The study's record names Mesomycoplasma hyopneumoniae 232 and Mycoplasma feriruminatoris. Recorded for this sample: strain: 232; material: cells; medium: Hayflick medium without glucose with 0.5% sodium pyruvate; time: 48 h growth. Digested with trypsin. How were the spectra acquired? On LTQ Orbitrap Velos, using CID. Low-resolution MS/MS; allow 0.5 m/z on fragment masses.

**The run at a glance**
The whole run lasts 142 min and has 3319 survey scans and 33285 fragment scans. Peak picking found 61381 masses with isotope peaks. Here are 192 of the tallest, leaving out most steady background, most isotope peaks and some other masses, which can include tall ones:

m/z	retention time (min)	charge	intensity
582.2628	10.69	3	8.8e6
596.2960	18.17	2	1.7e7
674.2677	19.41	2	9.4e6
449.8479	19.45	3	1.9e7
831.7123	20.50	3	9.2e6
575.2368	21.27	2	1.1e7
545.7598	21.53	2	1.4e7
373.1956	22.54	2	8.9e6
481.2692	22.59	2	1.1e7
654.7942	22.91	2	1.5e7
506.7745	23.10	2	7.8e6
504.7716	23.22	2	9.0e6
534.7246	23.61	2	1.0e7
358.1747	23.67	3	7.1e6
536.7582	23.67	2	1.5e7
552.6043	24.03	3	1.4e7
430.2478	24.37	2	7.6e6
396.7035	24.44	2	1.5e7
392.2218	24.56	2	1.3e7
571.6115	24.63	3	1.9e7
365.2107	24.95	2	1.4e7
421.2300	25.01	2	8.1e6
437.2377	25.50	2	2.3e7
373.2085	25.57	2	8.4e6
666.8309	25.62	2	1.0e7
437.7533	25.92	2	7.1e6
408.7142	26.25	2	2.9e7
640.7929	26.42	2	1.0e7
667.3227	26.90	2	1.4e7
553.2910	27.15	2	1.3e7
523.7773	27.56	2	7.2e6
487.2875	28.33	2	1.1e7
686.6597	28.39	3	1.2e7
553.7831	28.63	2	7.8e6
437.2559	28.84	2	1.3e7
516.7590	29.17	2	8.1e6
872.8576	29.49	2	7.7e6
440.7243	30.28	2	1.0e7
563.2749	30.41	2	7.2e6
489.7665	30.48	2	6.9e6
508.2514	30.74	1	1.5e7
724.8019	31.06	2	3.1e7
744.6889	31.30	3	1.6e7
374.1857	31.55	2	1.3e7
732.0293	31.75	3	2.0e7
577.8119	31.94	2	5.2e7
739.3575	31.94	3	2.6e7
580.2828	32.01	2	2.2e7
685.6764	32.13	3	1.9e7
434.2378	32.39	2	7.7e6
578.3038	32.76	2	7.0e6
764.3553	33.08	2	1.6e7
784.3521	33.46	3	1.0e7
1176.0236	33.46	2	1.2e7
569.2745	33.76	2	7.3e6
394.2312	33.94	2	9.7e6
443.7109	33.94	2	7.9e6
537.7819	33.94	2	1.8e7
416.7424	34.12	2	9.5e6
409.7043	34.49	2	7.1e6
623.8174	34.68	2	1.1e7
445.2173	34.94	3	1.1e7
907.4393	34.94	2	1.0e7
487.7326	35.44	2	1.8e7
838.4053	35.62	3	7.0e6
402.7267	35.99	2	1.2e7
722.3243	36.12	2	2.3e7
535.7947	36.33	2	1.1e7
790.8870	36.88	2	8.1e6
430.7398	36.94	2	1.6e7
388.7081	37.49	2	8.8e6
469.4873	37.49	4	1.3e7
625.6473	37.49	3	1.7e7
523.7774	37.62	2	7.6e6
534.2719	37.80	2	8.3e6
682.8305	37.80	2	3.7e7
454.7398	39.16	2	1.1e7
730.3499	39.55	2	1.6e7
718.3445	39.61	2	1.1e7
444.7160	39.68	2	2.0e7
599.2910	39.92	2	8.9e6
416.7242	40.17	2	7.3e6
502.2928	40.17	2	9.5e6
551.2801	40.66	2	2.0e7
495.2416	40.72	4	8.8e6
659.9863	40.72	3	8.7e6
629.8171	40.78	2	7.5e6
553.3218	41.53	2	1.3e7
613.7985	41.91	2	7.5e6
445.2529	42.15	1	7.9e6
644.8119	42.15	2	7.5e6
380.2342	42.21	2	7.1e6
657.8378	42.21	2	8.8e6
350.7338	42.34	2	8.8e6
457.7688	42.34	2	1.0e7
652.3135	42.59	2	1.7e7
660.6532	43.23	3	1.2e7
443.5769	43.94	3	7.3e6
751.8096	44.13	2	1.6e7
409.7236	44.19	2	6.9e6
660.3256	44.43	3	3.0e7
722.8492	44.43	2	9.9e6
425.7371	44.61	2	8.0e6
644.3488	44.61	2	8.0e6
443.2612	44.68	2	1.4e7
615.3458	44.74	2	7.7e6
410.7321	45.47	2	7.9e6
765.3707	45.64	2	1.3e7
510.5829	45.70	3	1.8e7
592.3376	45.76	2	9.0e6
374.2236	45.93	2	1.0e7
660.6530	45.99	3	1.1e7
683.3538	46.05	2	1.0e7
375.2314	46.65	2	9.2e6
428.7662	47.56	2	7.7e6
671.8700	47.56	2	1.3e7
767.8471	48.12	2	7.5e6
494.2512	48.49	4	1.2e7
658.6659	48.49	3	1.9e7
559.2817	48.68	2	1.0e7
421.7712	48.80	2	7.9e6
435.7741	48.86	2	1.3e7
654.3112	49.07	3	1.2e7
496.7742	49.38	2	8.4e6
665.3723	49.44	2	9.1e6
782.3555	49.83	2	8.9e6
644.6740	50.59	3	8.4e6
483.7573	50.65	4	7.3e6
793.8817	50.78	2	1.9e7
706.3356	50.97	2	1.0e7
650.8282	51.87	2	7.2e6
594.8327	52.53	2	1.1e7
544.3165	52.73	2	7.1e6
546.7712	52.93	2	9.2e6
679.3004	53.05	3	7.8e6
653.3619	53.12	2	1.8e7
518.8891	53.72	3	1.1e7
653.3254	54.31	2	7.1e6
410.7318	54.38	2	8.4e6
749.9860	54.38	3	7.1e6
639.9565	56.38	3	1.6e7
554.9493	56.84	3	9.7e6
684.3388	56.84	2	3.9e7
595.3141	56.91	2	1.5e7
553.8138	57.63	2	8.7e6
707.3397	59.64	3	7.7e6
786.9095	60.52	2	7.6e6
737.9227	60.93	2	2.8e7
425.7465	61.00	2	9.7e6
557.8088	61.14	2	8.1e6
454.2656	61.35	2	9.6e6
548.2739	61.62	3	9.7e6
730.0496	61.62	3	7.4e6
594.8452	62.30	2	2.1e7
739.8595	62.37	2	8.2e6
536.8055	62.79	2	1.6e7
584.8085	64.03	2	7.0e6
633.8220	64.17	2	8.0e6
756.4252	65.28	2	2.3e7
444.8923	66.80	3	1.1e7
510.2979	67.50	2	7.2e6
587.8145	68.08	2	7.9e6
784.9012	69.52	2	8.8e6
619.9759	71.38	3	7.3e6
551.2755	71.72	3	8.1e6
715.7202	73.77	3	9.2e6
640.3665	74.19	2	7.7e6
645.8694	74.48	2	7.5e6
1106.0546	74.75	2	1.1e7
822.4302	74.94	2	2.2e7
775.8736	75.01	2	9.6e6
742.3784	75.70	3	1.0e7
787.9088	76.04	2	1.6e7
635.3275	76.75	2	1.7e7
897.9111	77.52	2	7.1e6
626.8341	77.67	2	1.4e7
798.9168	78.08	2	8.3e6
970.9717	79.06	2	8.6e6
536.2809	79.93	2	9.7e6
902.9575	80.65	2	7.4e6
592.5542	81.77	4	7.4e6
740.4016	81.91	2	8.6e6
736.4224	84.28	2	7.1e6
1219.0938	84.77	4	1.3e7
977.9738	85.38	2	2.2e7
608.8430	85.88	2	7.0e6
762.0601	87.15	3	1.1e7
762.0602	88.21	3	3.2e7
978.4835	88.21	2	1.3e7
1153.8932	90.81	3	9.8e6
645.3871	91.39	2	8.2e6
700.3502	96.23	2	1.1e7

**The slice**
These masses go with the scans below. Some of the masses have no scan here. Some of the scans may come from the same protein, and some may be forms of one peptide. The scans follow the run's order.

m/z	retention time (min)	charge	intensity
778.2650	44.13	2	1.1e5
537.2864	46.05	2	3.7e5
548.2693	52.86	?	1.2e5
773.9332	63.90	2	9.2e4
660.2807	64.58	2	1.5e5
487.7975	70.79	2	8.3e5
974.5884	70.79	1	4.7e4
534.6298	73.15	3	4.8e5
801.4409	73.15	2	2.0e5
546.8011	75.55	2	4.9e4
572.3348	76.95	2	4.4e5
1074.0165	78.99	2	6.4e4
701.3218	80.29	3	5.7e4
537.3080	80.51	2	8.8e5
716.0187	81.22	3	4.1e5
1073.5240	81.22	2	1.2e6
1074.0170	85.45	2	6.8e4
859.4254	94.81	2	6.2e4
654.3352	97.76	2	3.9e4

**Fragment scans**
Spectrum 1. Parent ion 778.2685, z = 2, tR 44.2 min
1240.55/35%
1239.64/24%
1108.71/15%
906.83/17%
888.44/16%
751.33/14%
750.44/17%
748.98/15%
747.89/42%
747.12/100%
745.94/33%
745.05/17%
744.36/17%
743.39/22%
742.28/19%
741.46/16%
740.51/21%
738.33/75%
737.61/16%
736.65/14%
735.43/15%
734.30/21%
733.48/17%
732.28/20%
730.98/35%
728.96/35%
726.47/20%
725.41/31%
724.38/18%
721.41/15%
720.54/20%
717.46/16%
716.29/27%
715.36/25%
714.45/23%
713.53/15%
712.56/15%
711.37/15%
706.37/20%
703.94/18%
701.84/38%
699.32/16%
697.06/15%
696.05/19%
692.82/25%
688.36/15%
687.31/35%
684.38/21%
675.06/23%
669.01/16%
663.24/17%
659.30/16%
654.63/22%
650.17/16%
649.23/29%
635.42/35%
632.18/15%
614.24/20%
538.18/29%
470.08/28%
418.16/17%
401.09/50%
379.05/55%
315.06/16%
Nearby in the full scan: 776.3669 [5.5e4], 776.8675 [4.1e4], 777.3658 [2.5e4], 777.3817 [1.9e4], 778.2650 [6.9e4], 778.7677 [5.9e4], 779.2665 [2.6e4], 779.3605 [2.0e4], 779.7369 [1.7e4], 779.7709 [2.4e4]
Call: unknown

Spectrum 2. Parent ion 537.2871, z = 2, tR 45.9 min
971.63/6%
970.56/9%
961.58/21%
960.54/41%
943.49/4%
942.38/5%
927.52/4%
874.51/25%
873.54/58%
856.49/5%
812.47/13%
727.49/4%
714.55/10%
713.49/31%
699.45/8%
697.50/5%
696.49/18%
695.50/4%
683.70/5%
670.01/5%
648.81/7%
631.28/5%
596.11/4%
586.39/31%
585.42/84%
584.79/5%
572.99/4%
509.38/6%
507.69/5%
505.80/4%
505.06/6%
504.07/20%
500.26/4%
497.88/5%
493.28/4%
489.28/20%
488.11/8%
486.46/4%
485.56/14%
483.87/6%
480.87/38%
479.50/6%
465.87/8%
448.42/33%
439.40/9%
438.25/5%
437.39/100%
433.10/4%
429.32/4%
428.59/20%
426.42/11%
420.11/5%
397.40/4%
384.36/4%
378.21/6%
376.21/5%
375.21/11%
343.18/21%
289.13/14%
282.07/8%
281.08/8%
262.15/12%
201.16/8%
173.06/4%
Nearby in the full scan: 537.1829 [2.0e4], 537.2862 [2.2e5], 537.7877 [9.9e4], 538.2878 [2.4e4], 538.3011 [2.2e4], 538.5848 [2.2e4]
Call: ISC[Carbamidomethyl]QPLLDK
Match probability: 99%
Not ruled out: none
Protein: Ascorbate-specific PTS system EIIA component (sgaA, Q600R8, Mesomycoplasma hyopneumoniae)
Matched peaks: y2+ +DK (262.15), y3+ +L (375.21), y5+ +PL (585.42), y6+ +Q (713.49), y7+ +C[Carbamidomethyl] (873.54), y7++ (437.39), y8+ +S (960.54), y8++ (480.87), b2+ +IS (201.16), b4+ +C[Carbamidomethyl]Q (489.28), b6+ +PL (699.45), b7+ +L (812.47), b8+ +D (927.52), y6-H2O+ (695.50), y6-NH3+ (696.49), y7-NH3+ (856.49), b3-H2O+ (343.18), y6-NH3+ iso1 (697.50), y6+ iso1 (714.55), y7+ iso1 (874.51), y8+ iso1 (961.58)

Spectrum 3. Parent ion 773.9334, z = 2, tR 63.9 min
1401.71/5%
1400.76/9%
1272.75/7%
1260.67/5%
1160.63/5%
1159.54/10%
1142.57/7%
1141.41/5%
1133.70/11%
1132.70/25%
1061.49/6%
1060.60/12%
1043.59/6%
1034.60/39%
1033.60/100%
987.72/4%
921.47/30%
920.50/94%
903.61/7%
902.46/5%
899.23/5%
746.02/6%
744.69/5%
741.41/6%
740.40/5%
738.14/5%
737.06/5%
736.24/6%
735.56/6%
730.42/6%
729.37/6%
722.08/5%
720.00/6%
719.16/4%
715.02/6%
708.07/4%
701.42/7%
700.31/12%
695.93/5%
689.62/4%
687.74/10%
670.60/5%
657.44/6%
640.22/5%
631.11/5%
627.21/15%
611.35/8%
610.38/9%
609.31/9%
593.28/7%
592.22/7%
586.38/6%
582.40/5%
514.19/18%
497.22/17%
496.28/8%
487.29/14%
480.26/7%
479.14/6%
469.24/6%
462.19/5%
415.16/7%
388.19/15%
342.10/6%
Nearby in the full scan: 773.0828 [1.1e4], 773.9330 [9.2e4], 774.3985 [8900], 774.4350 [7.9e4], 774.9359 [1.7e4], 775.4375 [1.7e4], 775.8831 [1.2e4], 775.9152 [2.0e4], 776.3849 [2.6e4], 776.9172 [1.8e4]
Call: TANQVIYGNVVLQK
Match probability: 99%
Not ruled out: none
Protein: 30 kDa GTP-binding protein lepA (CIB43_00266, A0A223M9M4, Mesomycoplasma hyopneumoniae)
Matched peaks: y3+ +LQK (388.19), y4+ +V (487.29), y5+ +V (586.38), y6+ +N (700.31), y8+ +YG (920.50), y9+ +I (1033.60), y10+ +V (1132.70), y11+ +Q (1260.67), y12++ +N (687.74), b4+ (415.16), b5+ +V (514.19), b6+ +I (627.21), b10+ (1060.60), b11+ +V (1159.54), b12+ +L (1272.75), b13+ +Q (1400.76), y4-H2O+ (469.24), y7-NH3+ (740.40), y8-H2O+ (902.46), b5-H2O+ (496.28), b5-NH3+ (497.22), b6-H2O+ (609.31), b11-NH3+ (1142.57), y6+ iso1 (701.42), y8+ iso1 (921.47), y9+ iso1 (1034.60), b10+ iso1 (1061.49), y10+ iso1 (1133.70), b11+ iso1 (1160.63), b13+ iso1 (1401.71)

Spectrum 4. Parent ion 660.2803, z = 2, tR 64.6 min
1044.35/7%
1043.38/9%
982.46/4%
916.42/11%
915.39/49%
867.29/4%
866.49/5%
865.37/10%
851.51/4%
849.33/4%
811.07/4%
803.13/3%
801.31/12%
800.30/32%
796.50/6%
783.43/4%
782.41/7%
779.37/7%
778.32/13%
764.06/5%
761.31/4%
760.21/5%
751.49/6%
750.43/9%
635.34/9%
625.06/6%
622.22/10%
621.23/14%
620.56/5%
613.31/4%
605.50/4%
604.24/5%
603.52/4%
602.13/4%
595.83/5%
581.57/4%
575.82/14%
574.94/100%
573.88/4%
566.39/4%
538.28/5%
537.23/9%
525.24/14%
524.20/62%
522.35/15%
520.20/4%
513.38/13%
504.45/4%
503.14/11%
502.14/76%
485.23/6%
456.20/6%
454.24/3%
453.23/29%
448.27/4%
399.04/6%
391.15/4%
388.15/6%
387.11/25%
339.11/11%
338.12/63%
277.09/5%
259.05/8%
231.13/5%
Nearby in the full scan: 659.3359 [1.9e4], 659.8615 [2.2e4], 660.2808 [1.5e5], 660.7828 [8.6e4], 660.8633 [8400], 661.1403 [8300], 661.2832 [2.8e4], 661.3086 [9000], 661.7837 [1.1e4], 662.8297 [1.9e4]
Call: EFQDFEADYR
Match probability: 99%
Not ruled out: none
Protein: Uncharacterized protein (mhp619, Q5ZZT8, Mesomycoplasma hyopneumoniae)
Matched peaks: y2+ +YR (338.12), y3+ +D (453.23), y4+ +A (524.20), y6+ +FE (800.30), y7+ +D (915.39), y8+ +Q (1043.38), y8++ (522.35), y9++ +F (595.83), b2+ +EF (277.09), b4+ +QD (520.20), b7+ +FEA (867.29), b8+ +D (982.46), y8-H2O++ (513.38), b2-H2O+ (259.05), b3-H2O+ (387.11), b4-H2O+ (502.14), b6-H2O+ (778.32), b7-H2O+ (849.33), y3+ iso1 (454.24), y4+ iso1 (525.24), y6+ iso1 (801.31), y7+ iso1 (916.42), y8+ iso1 (1044.35)

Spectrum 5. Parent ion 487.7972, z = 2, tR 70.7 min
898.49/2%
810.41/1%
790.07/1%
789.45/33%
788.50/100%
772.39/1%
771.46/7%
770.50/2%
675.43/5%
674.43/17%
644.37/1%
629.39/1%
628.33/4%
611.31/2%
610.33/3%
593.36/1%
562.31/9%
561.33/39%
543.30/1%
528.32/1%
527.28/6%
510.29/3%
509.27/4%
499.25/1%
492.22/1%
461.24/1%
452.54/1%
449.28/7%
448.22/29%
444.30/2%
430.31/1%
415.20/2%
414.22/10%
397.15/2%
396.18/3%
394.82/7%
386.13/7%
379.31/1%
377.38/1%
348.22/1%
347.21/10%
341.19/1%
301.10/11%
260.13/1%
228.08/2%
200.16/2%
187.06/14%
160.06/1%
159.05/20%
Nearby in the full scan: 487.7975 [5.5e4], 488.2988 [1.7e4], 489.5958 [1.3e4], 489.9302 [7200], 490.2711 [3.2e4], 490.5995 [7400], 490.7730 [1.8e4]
Call: SVNLLTSLK
Match probability: 99%
Not ruled out: none
Protein: Ascorbate-specific PTS system EIIA component (sgaA, Q600R8, Mesomycoplasma hyopneumoniae)
Matched peaks: y3+ +SLK (347.21), y4+ +T (448.22), y5+ +L (561.33), y6+ +L (674.43), y7+ +N (788.50), y7++ (394.82), y8++ +V (444.30), b2+ +SV (187.06), b3+ +N (301.10), b4+ +L (414.22), b5+ +L (527.28), b6+ +T (628.33), y7-H2O+ (770.50), y7-NH3+ (771.46), b4-H2O+ (396.18), b5-H2O+ (509.27), b6-H2O+ (610.33), a2+ (159.05), b4+ iso1 (415.20), y4+ iso1 (449.28), b5+ iso1 (528.32), y5+ iso1 (562.31), b6+ iso1 (629.39), y6+ iso1 (675.43), y7-NH3+ iso1 (772.39), y7+ iso1 (789.45)

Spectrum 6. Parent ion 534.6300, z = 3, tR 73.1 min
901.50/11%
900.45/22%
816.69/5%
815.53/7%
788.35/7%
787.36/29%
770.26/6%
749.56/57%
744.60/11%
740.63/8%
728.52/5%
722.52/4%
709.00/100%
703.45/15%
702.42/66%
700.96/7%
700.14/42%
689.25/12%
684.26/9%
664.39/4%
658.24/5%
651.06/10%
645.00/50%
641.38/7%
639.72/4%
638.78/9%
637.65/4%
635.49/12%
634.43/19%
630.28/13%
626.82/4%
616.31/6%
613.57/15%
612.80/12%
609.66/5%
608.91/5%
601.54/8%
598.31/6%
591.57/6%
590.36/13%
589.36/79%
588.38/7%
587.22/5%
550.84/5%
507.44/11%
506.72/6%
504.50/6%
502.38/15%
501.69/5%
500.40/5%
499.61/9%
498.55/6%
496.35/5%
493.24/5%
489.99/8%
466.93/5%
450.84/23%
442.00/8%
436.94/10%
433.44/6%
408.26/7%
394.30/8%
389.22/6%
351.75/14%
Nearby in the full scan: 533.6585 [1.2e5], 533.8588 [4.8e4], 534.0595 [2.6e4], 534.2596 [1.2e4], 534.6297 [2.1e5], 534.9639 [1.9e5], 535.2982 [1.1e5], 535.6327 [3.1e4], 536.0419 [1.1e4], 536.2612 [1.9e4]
Call: NAQSKEEIISLLEK
Match probability: 99%
Not ruled out: none
Protein: Ascorbate-specific PTS system EIIA component (sgaA, Q600R8, Mesomycoplasma hyopneumoniae)
Matched peaks: y3+ +LEK (389.22), y4+ +L (502.38), y5+ +S (589.36), y6+ +I (702.42), y6++ (351.75), y7+ +I (815.53), y7++ (408.26), y10++ +KEE (601.54), y11++ +S (645.00), y12++ +Q (709.00), y13++ +A (744.60), b6+ (658.24), b7+ +E (787.36), b7++ (394.30), b8+ +I (900.45), b8++ (450.84), b9++ +I (507.44), b10++ +S (550.84), b13++ +LLE (728.52), y12-H2O++ (700.14), a6+ (630.28), y5+ iso1 (590.36), y6+ iso1 (703.45), b7+ iso1 (788.35), y7+ iso1 (816.69), b8+ iso1 (901.50)

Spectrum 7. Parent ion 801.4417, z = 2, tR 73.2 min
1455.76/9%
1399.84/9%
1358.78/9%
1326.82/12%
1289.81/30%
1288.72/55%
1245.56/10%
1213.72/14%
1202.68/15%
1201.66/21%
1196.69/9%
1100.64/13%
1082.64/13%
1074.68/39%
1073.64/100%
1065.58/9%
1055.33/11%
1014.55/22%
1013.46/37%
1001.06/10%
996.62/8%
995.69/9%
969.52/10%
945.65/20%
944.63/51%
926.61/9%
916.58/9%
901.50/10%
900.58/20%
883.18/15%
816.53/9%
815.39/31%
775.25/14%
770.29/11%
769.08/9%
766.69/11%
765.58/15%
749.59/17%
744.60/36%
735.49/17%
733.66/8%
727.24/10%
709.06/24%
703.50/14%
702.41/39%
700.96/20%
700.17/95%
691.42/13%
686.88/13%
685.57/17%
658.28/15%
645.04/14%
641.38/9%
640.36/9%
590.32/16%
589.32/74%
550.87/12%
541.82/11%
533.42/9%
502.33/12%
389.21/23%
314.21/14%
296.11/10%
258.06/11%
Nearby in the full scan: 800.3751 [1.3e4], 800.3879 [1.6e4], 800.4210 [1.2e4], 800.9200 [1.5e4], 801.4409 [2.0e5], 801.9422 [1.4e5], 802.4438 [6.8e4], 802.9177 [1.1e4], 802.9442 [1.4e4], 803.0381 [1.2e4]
Same neutral mass as scan 6, in a different charge state and at about the same time. Shared peaks include scan 6's y3+, y4+, y5+, y6+, y7+, y11++, y12++ and y13++.
Call: NAQSKEEIISLLEK
Match probability: 99%
Not ruled out: none
Protein: Ascorbate-specific PTS system EIIA component (sgaA, Q600R8, Mesomycoplasma hyopneumoniae)
Matched peaks: y3+ +LEK (389.21), y4+ +L (502.33), y5+ +S (589.32), y6+ +I (702.41), y7+ +I (815.39), y8+ +E (944.63), y9+ +E (1073.64), y10+ +K (1201.66), y11+ +S (1288.72), y11++ (645.04), y12++ +Q (709.06), y13++ +A (744.60), b3+ +NAQ (314.21), b6+ +SKE (658.28), b9+ +EII (1013.46), b10+ +S (1100.64), b10++ (550.87), b11+ +L (1213.72), b12+ +L (1326.82), b13+ +E (1455.76), b3-H2O+ (296.11), b6-H2O+ (640.36), b7-NH3+ (770.29), y5+ iso1 (590.32), y6+ iso1 (703.50), y7+ iso1 (816.53), y8+ iso1 (945.65), b9+ iso1 (1014.55), y9+ iso1 (1074.68), y10+ iso1 (1202.68), y11+ iso1 (1289.81)

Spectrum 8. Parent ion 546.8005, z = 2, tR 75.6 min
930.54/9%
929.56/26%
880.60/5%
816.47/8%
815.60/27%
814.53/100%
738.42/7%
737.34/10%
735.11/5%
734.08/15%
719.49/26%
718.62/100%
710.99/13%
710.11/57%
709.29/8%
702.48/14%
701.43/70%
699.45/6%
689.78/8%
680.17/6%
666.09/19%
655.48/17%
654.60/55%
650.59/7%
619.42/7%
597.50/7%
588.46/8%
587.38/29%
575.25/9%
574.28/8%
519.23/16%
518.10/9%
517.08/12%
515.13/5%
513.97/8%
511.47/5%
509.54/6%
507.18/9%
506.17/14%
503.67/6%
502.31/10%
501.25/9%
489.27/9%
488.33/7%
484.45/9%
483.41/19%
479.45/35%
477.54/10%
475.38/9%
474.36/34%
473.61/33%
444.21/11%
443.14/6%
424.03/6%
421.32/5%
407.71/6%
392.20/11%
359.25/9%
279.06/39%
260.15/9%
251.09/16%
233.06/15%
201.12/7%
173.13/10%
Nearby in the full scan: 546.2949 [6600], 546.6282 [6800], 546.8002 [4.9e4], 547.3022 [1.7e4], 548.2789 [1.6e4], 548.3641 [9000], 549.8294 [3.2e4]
Call: YDLNIDVIK
Match probability: 99%
Not ruled out: none
Protein: Uncharacterized protein (mhp619, Q5ZZT8, Mesomycoplasma hyopneumoniae)
Matched peaks: y2+ +IK (260.15), y3+ +V (359.25), y4+ +D (474.36), y5+ +I (587.38), y6+ +N (701.43), y7+ +L (814.53), y7++ (407.71), y8+ +D (929.56), b2+ +YD (279.06), b3+ +L (392.20), b4+ +N (506.17), b5+ +I (619.42), b4-H2O+ (488.33), b4-NH3+ (489.27), a2+ (251.09), y4+ iso1 (475.38), y5+ iso1 (588.46), y6+ iso1 (702.48), y7+ iso1 (815.60), y8+ iso1 (930.54)

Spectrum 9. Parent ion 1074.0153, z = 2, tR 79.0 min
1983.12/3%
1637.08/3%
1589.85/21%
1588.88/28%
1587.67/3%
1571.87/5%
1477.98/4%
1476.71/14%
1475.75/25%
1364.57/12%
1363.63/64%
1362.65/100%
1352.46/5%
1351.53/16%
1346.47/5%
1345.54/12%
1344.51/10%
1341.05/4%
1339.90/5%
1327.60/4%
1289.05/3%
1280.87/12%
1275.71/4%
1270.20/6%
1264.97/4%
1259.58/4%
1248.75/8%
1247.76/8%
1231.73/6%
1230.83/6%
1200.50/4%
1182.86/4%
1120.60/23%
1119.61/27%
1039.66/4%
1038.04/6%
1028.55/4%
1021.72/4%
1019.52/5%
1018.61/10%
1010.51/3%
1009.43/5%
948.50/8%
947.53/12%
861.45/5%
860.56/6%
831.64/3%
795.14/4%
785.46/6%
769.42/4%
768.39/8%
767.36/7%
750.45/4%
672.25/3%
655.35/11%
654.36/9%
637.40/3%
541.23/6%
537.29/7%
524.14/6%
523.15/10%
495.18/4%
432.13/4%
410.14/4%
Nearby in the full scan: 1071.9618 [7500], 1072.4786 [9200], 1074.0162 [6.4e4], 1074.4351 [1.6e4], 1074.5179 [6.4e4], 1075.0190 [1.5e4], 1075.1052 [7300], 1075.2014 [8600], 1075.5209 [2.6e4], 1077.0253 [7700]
Call: ENDSILIN[Deamidated]QTASNWQDAVK
Match probability: 55%
Not ruled out: ENDSILINQ[Deamidated]TASNWQDAVK (40%)
The fragments leave the site open.
Protein: Ascorbate-specific PTS system EIIA component (sgaA, Q600R8, Mesomycoplasma hyopneumoniae)
Matched peaks for the first candidate: y7+ (860.56), y8+ +S (947.53), y9+ +A (1018.61), y10+ +T (1119.61), y11+ +Q (1247.76), y12+ +N[Deamidated] (1362.65), y13+ +I (1475.75), y14+ +L (1588.88), y14++ (795.14), b6+ (672.25), b7+ +I (785.46), b9+ +N[Deamidated]Q (1028.55), b11+ +TA (1200.50), b14+ +SNW (1587.67), y14-NH3+ (1571.87), b5-H2O+ (541.23), b6-H2O+ (654.36), b6-NH3+ (655.35), b7-H2O+ (767.36), b7-NH3+ (768.39), b18-H2O+ (1983.12), a12+ (1259.58), b7-NH3+ iso1 (769.42), y8+ iso1 (948.50), y9+ iso1 (1019.52), y10+ iso1 (1120.60), y11+ iso1 (1248.75), y12+ iso1 (1363.63), y13+ iso1 (1476.71), y14+ iso1 (1589.85)

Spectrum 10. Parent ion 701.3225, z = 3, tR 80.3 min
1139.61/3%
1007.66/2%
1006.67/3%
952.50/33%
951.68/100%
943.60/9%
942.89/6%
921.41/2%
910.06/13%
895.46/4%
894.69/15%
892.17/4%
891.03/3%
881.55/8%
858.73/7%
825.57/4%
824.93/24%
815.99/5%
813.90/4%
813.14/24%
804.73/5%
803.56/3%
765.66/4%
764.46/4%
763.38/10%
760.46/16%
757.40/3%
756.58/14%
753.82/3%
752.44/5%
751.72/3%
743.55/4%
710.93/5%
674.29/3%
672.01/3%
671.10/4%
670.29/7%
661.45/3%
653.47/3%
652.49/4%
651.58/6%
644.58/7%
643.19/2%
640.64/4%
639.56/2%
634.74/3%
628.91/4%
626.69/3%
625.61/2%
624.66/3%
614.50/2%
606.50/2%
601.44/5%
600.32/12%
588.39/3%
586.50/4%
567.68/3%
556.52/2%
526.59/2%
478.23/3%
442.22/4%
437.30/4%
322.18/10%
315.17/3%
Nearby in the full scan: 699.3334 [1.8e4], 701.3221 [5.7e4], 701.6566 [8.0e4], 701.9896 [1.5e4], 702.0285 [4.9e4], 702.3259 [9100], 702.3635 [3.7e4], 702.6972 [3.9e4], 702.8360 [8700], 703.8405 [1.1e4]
Call: TVNYIDFDKNEYYDFR
Match probability: 99%
Not ruled out: none
Protein: Uncharacterized protein (mhp619, Q5ZZT8, Mesomycoplasma hyopneumoniae)
Matched peaks: y2+ +FR (322.18), y3+ +D (437.30), y4+ +Y (600.32), y5+ +Y (763.38), y11++ (756.58), y12++ +I (813.14), y13++ +Y (894.69), y14++ +N (951.68), b3+ +TVN (315.17), b4+ +Y (478.23), b14++ (891.03), y4+ iso1 (601.44), y5+ iso1 (764.46)

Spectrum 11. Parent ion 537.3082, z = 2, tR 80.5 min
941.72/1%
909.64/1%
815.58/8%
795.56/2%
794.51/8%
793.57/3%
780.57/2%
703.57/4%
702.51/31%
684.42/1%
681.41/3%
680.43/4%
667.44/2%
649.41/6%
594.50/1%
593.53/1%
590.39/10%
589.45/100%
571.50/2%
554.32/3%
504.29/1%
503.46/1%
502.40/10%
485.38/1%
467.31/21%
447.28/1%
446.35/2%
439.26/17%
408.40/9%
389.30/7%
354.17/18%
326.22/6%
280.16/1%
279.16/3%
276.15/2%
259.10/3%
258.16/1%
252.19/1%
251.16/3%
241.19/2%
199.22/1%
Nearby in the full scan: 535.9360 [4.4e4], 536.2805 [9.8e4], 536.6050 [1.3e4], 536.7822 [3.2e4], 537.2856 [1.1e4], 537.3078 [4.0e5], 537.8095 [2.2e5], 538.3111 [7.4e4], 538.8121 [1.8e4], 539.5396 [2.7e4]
Compared with scan 6, this peptide measures about 528.27 Da lighter. Recurring here: scan 6's y3+, y4+, y5+, y6+, y7+ and y7++. Moved by the same mass: scan 6's b7+ to 259.10 (b2+ here).
Call: EEIISLLEK
Match probability: 99%
Not ruled out: none
Protein: Ascorbate-specific PTS system EIIA component (sgaA, Q600R8, Mesomycoplasma hyopneumoniae)
Matched peaks: y3+ +LEK (389.30), y4+ +L (502.40), y5+ +S (589.45), y6+ +I (702.51), y7+ +I (815.58), y7++ (408.40), b2+ +EE (259.10), y5-H2O+ (571.50), b3-H2O+ (354.17), b4-H2O+ (467.31), b5-H2O+ (554.32), b7-H2O+ (780.57), y4+ iso1 (503.46), y5+ iso1 (590.39), y6+ iso1 (703.57)

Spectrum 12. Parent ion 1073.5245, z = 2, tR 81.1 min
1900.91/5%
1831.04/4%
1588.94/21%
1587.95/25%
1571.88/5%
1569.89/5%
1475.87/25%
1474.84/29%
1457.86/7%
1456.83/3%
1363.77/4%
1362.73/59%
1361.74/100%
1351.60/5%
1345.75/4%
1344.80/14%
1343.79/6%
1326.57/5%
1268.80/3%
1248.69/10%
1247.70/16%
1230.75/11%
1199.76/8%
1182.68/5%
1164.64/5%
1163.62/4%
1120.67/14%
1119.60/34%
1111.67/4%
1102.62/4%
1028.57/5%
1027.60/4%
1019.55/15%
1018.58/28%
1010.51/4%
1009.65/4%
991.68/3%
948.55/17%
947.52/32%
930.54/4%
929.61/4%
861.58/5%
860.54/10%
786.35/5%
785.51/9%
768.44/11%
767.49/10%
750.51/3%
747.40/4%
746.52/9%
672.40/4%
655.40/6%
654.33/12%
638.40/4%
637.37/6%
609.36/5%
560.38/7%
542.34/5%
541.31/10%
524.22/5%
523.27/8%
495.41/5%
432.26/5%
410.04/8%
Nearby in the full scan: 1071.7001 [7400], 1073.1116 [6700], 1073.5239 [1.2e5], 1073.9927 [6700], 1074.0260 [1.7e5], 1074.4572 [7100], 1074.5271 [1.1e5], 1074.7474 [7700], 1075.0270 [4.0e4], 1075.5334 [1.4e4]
Call: ENDSILINQTASNWQDAVK
Match probability: 99%
Not ruled out: none
Protein: Ascorbate-specific PTS system EIIA component (sgaA, Q600R8, Mesomycoplasma hyopneumoniae)
Matched peaks: y4+ (432.26), y5+ +Q (560.38), y6+ +W (746.52), y7+ +N (860.54), y8+ +S (947.52), y9+ +A (1018.58), y10+ +T (1119.60), y11+ +Q (1247.70), y12+ +N (1361.74), y13+ +I (1474.84), y14+ +L (1587.95), b6+ (672.40), b7+ +I (785.51), b9+ +NQ (1027.60), b11+ +TA (1199.76), b17+ (1900.91), y8-H2O+ (929.61), y10-NH3+ (1102.62), y11-NH3+ (1230.75), y12-H2O+ (1343.79), y12-NH3+ (1344.80), y13-H2O+ (1456.83), y13-NH3+ (1457.86), b5-H2O+ (541.31), b6-H2O+ (654.33), b7-H2O+ (767.49), b7-NH3+ (768.44), b9-H2O+ (1009.65), b9-NH3+ (1010.51), b10-NH3+ (1111.67), b11-NH3+ (1182.68), b12-H2O+ (1268.80), y6+ iso1 (747.40), b7+ iso1 (786.35), y7+ iso1 (861.58), y8+ iso1 (948.55), y9+ iso1 (1019.55), y10+ iso1 (1120.67), y11+ iso1 (1248.69), y12-NH3+ iso1 (1345.75), y12+ iso1 (1362.73), y13+ iso1 (1475.87), y14+ iso1 (1588.94)

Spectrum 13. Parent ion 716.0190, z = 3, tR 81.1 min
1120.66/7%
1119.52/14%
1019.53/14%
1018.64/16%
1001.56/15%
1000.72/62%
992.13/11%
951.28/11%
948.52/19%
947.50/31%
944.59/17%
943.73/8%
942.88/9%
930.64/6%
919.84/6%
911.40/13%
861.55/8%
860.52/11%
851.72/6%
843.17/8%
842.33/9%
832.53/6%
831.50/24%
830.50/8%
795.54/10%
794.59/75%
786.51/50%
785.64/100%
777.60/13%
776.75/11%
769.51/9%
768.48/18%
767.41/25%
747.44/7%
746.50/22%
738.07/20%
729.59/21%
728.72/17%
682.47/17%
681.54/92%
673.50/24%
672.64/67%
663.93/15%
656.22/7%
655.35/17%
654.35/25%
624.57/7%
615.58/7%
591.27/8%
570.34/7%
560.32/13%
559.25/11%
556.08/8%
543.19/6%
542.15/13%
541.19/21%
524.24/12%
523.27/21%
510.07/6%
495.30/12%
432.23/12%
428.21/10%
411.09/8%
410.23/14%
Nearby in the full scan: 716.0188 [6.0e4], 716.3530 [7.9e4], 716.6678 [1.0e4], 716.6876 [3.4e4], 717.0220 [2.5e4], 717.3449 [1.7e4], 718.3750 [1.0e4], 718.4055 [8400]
Same neutral mass as scan 12, in a different charge state and at about the same time. The peaks in common include that scan's b7+, y4+, y6+, y7+, y8+, y9+ and y10+.
Call: ENDSILINQTASNWQDAVK
Match probability: 99%
Not ruled out: none
Protein: Ascorbate-specific PTS system EIIA component (sgaA, Q600R8, Mesomycoplasma hyopneumoniae)
Matched peaks: y4+ (432.23), y6+ +WQ (746.50), y7+ +N (860.52), y8+ +S (947.50), y9+ +A (1018.64), y9++ (510.07), y10+ +T (1119.52), y11++ +Q (624.57), y12++ +N (681.54), y13++ +I (738.07), y14++ +L (794.59), b5+ (559.25), b7+ +LI (785.64), b17++ (951.28), b18++ +V (1000.72), y8-NH3+ (930.64), y11-H2O++ (615.58), b4-H2O+ (428.21), b6-H2O+ (654.35), b10-H2O++ (556.08), y5+ or y10++ (560.32), b6+ or y12-H2O++ (672.64), y6+ iso1 (747.44), b7+ iso1 (786.51), y7+ iso1 (861.55), y8+ iso1 (948.52), y10+ iso1 (1120.66)

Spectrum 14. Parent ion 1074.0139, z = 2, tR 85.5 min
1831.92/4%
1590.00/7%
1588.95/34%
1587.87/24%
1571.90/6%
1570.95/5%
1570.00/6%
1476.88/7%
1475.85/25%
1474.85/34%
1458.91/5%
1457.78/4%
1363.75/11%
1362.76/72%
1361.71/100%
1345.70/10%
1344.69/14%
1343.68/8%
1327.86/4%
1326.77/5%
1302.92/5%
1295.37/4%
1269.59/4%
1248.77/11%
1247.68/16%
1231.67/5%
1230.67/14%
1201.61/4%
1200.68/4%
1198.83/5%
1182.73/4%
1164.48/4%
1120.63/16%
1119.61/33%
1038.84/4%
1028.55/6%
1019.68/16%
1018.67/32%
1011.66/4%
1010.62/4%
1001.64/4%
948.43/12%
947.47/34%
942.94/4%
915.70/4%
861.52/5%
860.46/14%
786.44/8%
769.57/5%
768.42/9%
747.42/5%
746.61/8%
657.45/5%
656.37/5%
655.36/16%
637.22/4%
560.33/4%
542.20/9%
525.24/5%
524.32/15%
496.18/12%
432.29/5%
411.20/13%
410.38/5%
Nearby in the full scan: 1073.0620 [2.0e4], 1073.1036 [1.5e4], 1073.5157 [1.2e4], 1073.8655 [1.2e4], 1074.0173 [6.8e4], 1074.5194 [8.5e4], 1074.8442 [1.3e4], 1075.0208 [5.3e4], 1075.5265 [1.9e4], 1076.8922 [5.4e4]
Relative to scan 13, this peptide measures about 0.98 Da heavier. Recurring here: that scan's y4+, y6+, y7+, y8+, y9+ and y10+.
Call: EN[Deamidated]DSILINQTASNWQDAVK
Match probability: 85%
Not ruled out: none
Protein: Ascorbate-specific PTS system EIIA component (sgaA, Q600R8, Mesomycoplasma hyopneumoniae)
Matched peaks: y4+ (432.29), y6+ +WQ (746.61), y7+ +N (860.46), y8+ +S (947.47), y9+ +A (1018.67), y10+ +T (1119.61), y11+ +Q (1247.68), y12+ +N (1361.71), y13+ +I (1474.85), y14+ +L (1587.87), b7+ (786.44), b9+ +NQ (1028.55), b11+ +TA (1200.68), y11-NH3+ (1230.67), y12-H2O+ (1343.68), y12-NH3+ (1344.69), y13-NH3+ (1457.78), y14-H2O+ (1570.00), b5-H2O+ (542.20), b6-H2O+ (655.36), b7-H2O+ (768.42), b9-H2O+ (1010.62), b9-NH3+ (1011.66), b11-H2O+ (1182.73), b12-H2O+ (1269.59), y6+ iso1 (747.42), y7+ iso1 (861.52), y8+ iso1 (948.43), y9+ iso1 (1019.68), y10+ iso1 (1120.63), y11-NH3+ iso1 (1231.67), y11+ iso1 (1248.77), y12-NH3+ iso1 (1345.70), y12+ iso1 (1362.76), y13-NH3+ iso1 (1458.91), y13+ iso1 (1475.85), y14-H2O+ iso1 (1570.95)

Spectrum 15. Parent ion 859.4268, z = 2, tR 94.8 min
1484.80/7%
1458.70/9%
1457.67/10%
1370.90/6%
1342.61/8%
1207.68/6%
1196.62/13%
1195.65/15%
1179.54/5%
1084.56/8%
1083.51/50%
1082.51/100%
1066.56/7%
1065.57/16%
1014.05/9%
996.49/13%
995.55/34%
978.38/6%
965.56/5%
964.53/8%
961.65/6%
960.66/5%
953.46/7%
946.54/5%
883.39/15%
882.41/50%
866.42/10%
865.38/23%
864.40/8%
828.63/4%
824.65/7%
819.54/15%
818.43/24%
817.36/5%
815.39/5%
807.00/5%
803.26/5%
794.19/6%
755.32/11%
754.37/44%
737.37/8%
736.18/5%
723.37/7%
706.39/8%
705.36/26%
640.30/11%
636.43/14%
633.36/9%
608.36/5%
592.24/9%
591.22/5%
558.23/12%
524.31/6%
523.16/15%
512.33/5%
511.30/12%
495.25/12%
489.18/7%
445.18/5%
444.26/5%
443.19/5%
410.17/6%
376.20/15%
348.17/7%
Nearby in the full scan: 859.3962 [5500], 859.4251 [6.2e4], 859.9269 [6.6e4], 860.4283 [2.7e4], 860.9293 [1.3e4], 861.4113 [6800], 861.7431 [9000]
Call: IFDFLSIQNEYNSK
Match probability: 99%
Not ruled out: none
Protein: Uncharacterized protein (mhp619, Q5ZZT8, Mesomycoplasma hyopneumoniae)
Matched peaks: y4+ (511.30), y5+ +E (640.30), y6+ +N (754.37), y7+ +Q (882.41), y8+ +I (995.55), y9+ +S (1082.51), y10+ +L (1195.65), y11+ +F (1342.61), y12+ +D (1457.67), b3+ +IFD (376.20), b4+ +F (523.16), b5+ +L (636.43), b6+ +S (723.37), b8+ +IQ (964.53), b10+ +NE (1207.68), b12+ +YN (1484.80), y6-NH3+ (737.37), y7-H2O+ (864.40), y7-NH3+ (865.38), y8-NH3+ (978.38), y9-NH3+ (1065.57), b6-H2O+ (705.36), b7-H2O+ (818.43), b8-H2O+ (946.54), a4+ (495.25), a5+ (608.36), a10+ (1179.54), y4+ iso1 (512.33), b4+ iso1 (524.31), y6+ iso1 (755.32), b7-H2O+ iso1 (819.54), y7-NH3+ iso1 (866.42), y7+ iso1 (883.39), b8+ iso1 (965.56), y8+ iso1 (996.49), y9-NH3+ iso1 (1066.56), y9+ iso1 (1083.51), y10+ iso1 (1196.62), y12+ iso1 (1458.70)

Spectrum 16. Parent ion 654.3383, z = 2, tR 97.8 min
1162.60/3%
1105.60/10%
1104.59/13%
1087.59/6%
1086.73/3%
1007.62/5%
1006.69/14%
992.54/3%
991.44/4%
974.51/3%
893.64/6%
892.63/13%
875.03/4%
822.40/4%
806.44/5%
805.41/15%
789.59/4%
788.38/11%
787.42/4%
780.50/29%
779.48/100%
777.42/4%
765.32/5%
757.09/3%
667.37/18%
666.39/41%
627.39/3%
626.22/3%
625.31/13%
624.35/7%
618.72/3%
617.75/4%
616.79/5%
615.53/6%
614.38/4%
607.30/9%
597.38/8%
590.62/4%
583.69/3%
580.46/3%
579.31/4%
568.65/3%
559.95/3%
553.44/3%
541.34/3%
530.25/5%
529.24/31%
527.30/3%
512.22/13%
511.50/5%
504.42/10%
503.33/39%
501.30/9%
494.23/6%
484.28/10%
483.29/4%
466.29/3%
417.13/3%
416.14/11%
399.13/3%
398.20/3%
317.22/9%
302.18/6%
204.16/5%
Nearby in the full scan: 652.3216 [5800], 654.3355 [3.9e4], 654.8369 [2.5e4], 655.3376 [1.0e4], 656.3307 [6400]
Call: DGENILYWIGK
Match probability: 99%
Not ruled out: none
Protein: Uncharacterized protein (mhp619, Q5ZZT8, Mesomycoplasma hyopneumoniae)
Matched peaks: y2+ +GK (204.16), y3+ +I (317.22), y4+ +W (503.33), y5+ +Y (666.39), y6+ +L (779.48), y7+ +I (892.63), y8+ +N (1006.69), b3+ +DGE (302.18), b4+ +N (416.14), b5+ +I (529.24), b7+ +LY (805.41), b8+ +W (991.44), b9+ +I (1104.59), b4-H2O+ (398.20), b5-NH3+ (512.22), b6-H2O+ (624.35), b6-NH3+ (625.31), b7-H2O+ (787.42), b7-NH3+ (788.38), b8-NH3+ (974.51), b9-NH3+ (1087.59), a5+ (501.30), a6+ (614.38), a7+ (777.42), b4+ iso1 (417.13), y4+ iso1 (504.42), b5+ iso1 (530.25), b6-NH3+ iso1 (626.22), y5+ iso1 (667.37), y6+ iso1 (780.50), b7+ iso1 (806.44), y7+ iso1 (893.64), b8+ iso1 (992.54), y8+ iso1 (1007.62), b9+ iso1 (1105.60)

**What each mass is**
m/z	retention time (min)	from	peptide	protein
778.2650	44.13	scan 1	unknown	-
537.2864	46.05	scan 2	ISC[Carbamidomethyl]QPLLDK	sgaA
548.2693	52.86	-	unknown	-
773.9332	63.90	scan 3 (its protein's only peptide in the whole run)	TANQVIYGNVVLQK	30 kDa GTP-binding protein lepA (A0A223M9M4) (rests on one peptide)
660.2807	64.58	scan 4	EFQDFEADYR	mhp619
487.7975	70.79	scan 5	SVNLLTSLK	sgaA
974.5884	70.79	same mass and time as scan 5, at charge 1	SVNLLTSLK	sgaA
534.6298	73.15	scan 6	NAQSKEEIISLLEK	sgaA
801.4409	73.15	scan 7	NAQSKEEIISLLEK	sgaA
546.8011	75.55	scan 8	YDLNIDVIK	mhp619
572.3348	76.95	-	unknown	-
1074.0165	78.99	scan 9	ENDSILIN[Deamidated]QTASNWQDAVK (site uncertain)	sgaA
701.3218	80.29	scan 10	TVNYIDFDKNEYYDFR	mhp619
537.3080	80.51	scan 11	EEIISLLEK	sgaA
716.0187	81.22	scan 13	ENDSILINQTASNWQDAVK	sgaA
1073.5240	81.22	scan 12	ENDSILINQTASNWQDAVK	sgaA
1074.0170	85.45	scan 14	EN[Deamidated]DSILINQTASNWQDAVK	sgaA
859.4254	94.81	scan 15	IFDFLSIQNEYNSK	mhp619
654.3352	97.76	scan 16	DGENILYWIGK	mhp619

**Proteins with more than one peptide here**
- Scans 2, 5, 6, 7, 9, 11, 12, 13 and 14: 5 peptides of Ascorbate-specific PTS system EIIA component (sgaA, Q600R8, Mesomycoplasma hyopneumoniae). These scans cover residues 2-38 and 137-150 of its 159 residues.
- Scans 4, 8, 10, 15 and 16: 5 peptides of Uncharacterized protein (mhp619, Q5ZZT8, Mesomycoplasma hyopneumoniae). These scans cover residues 226-239, 262-271, 448-458, 503-511 and 573-588 of its 595 residues.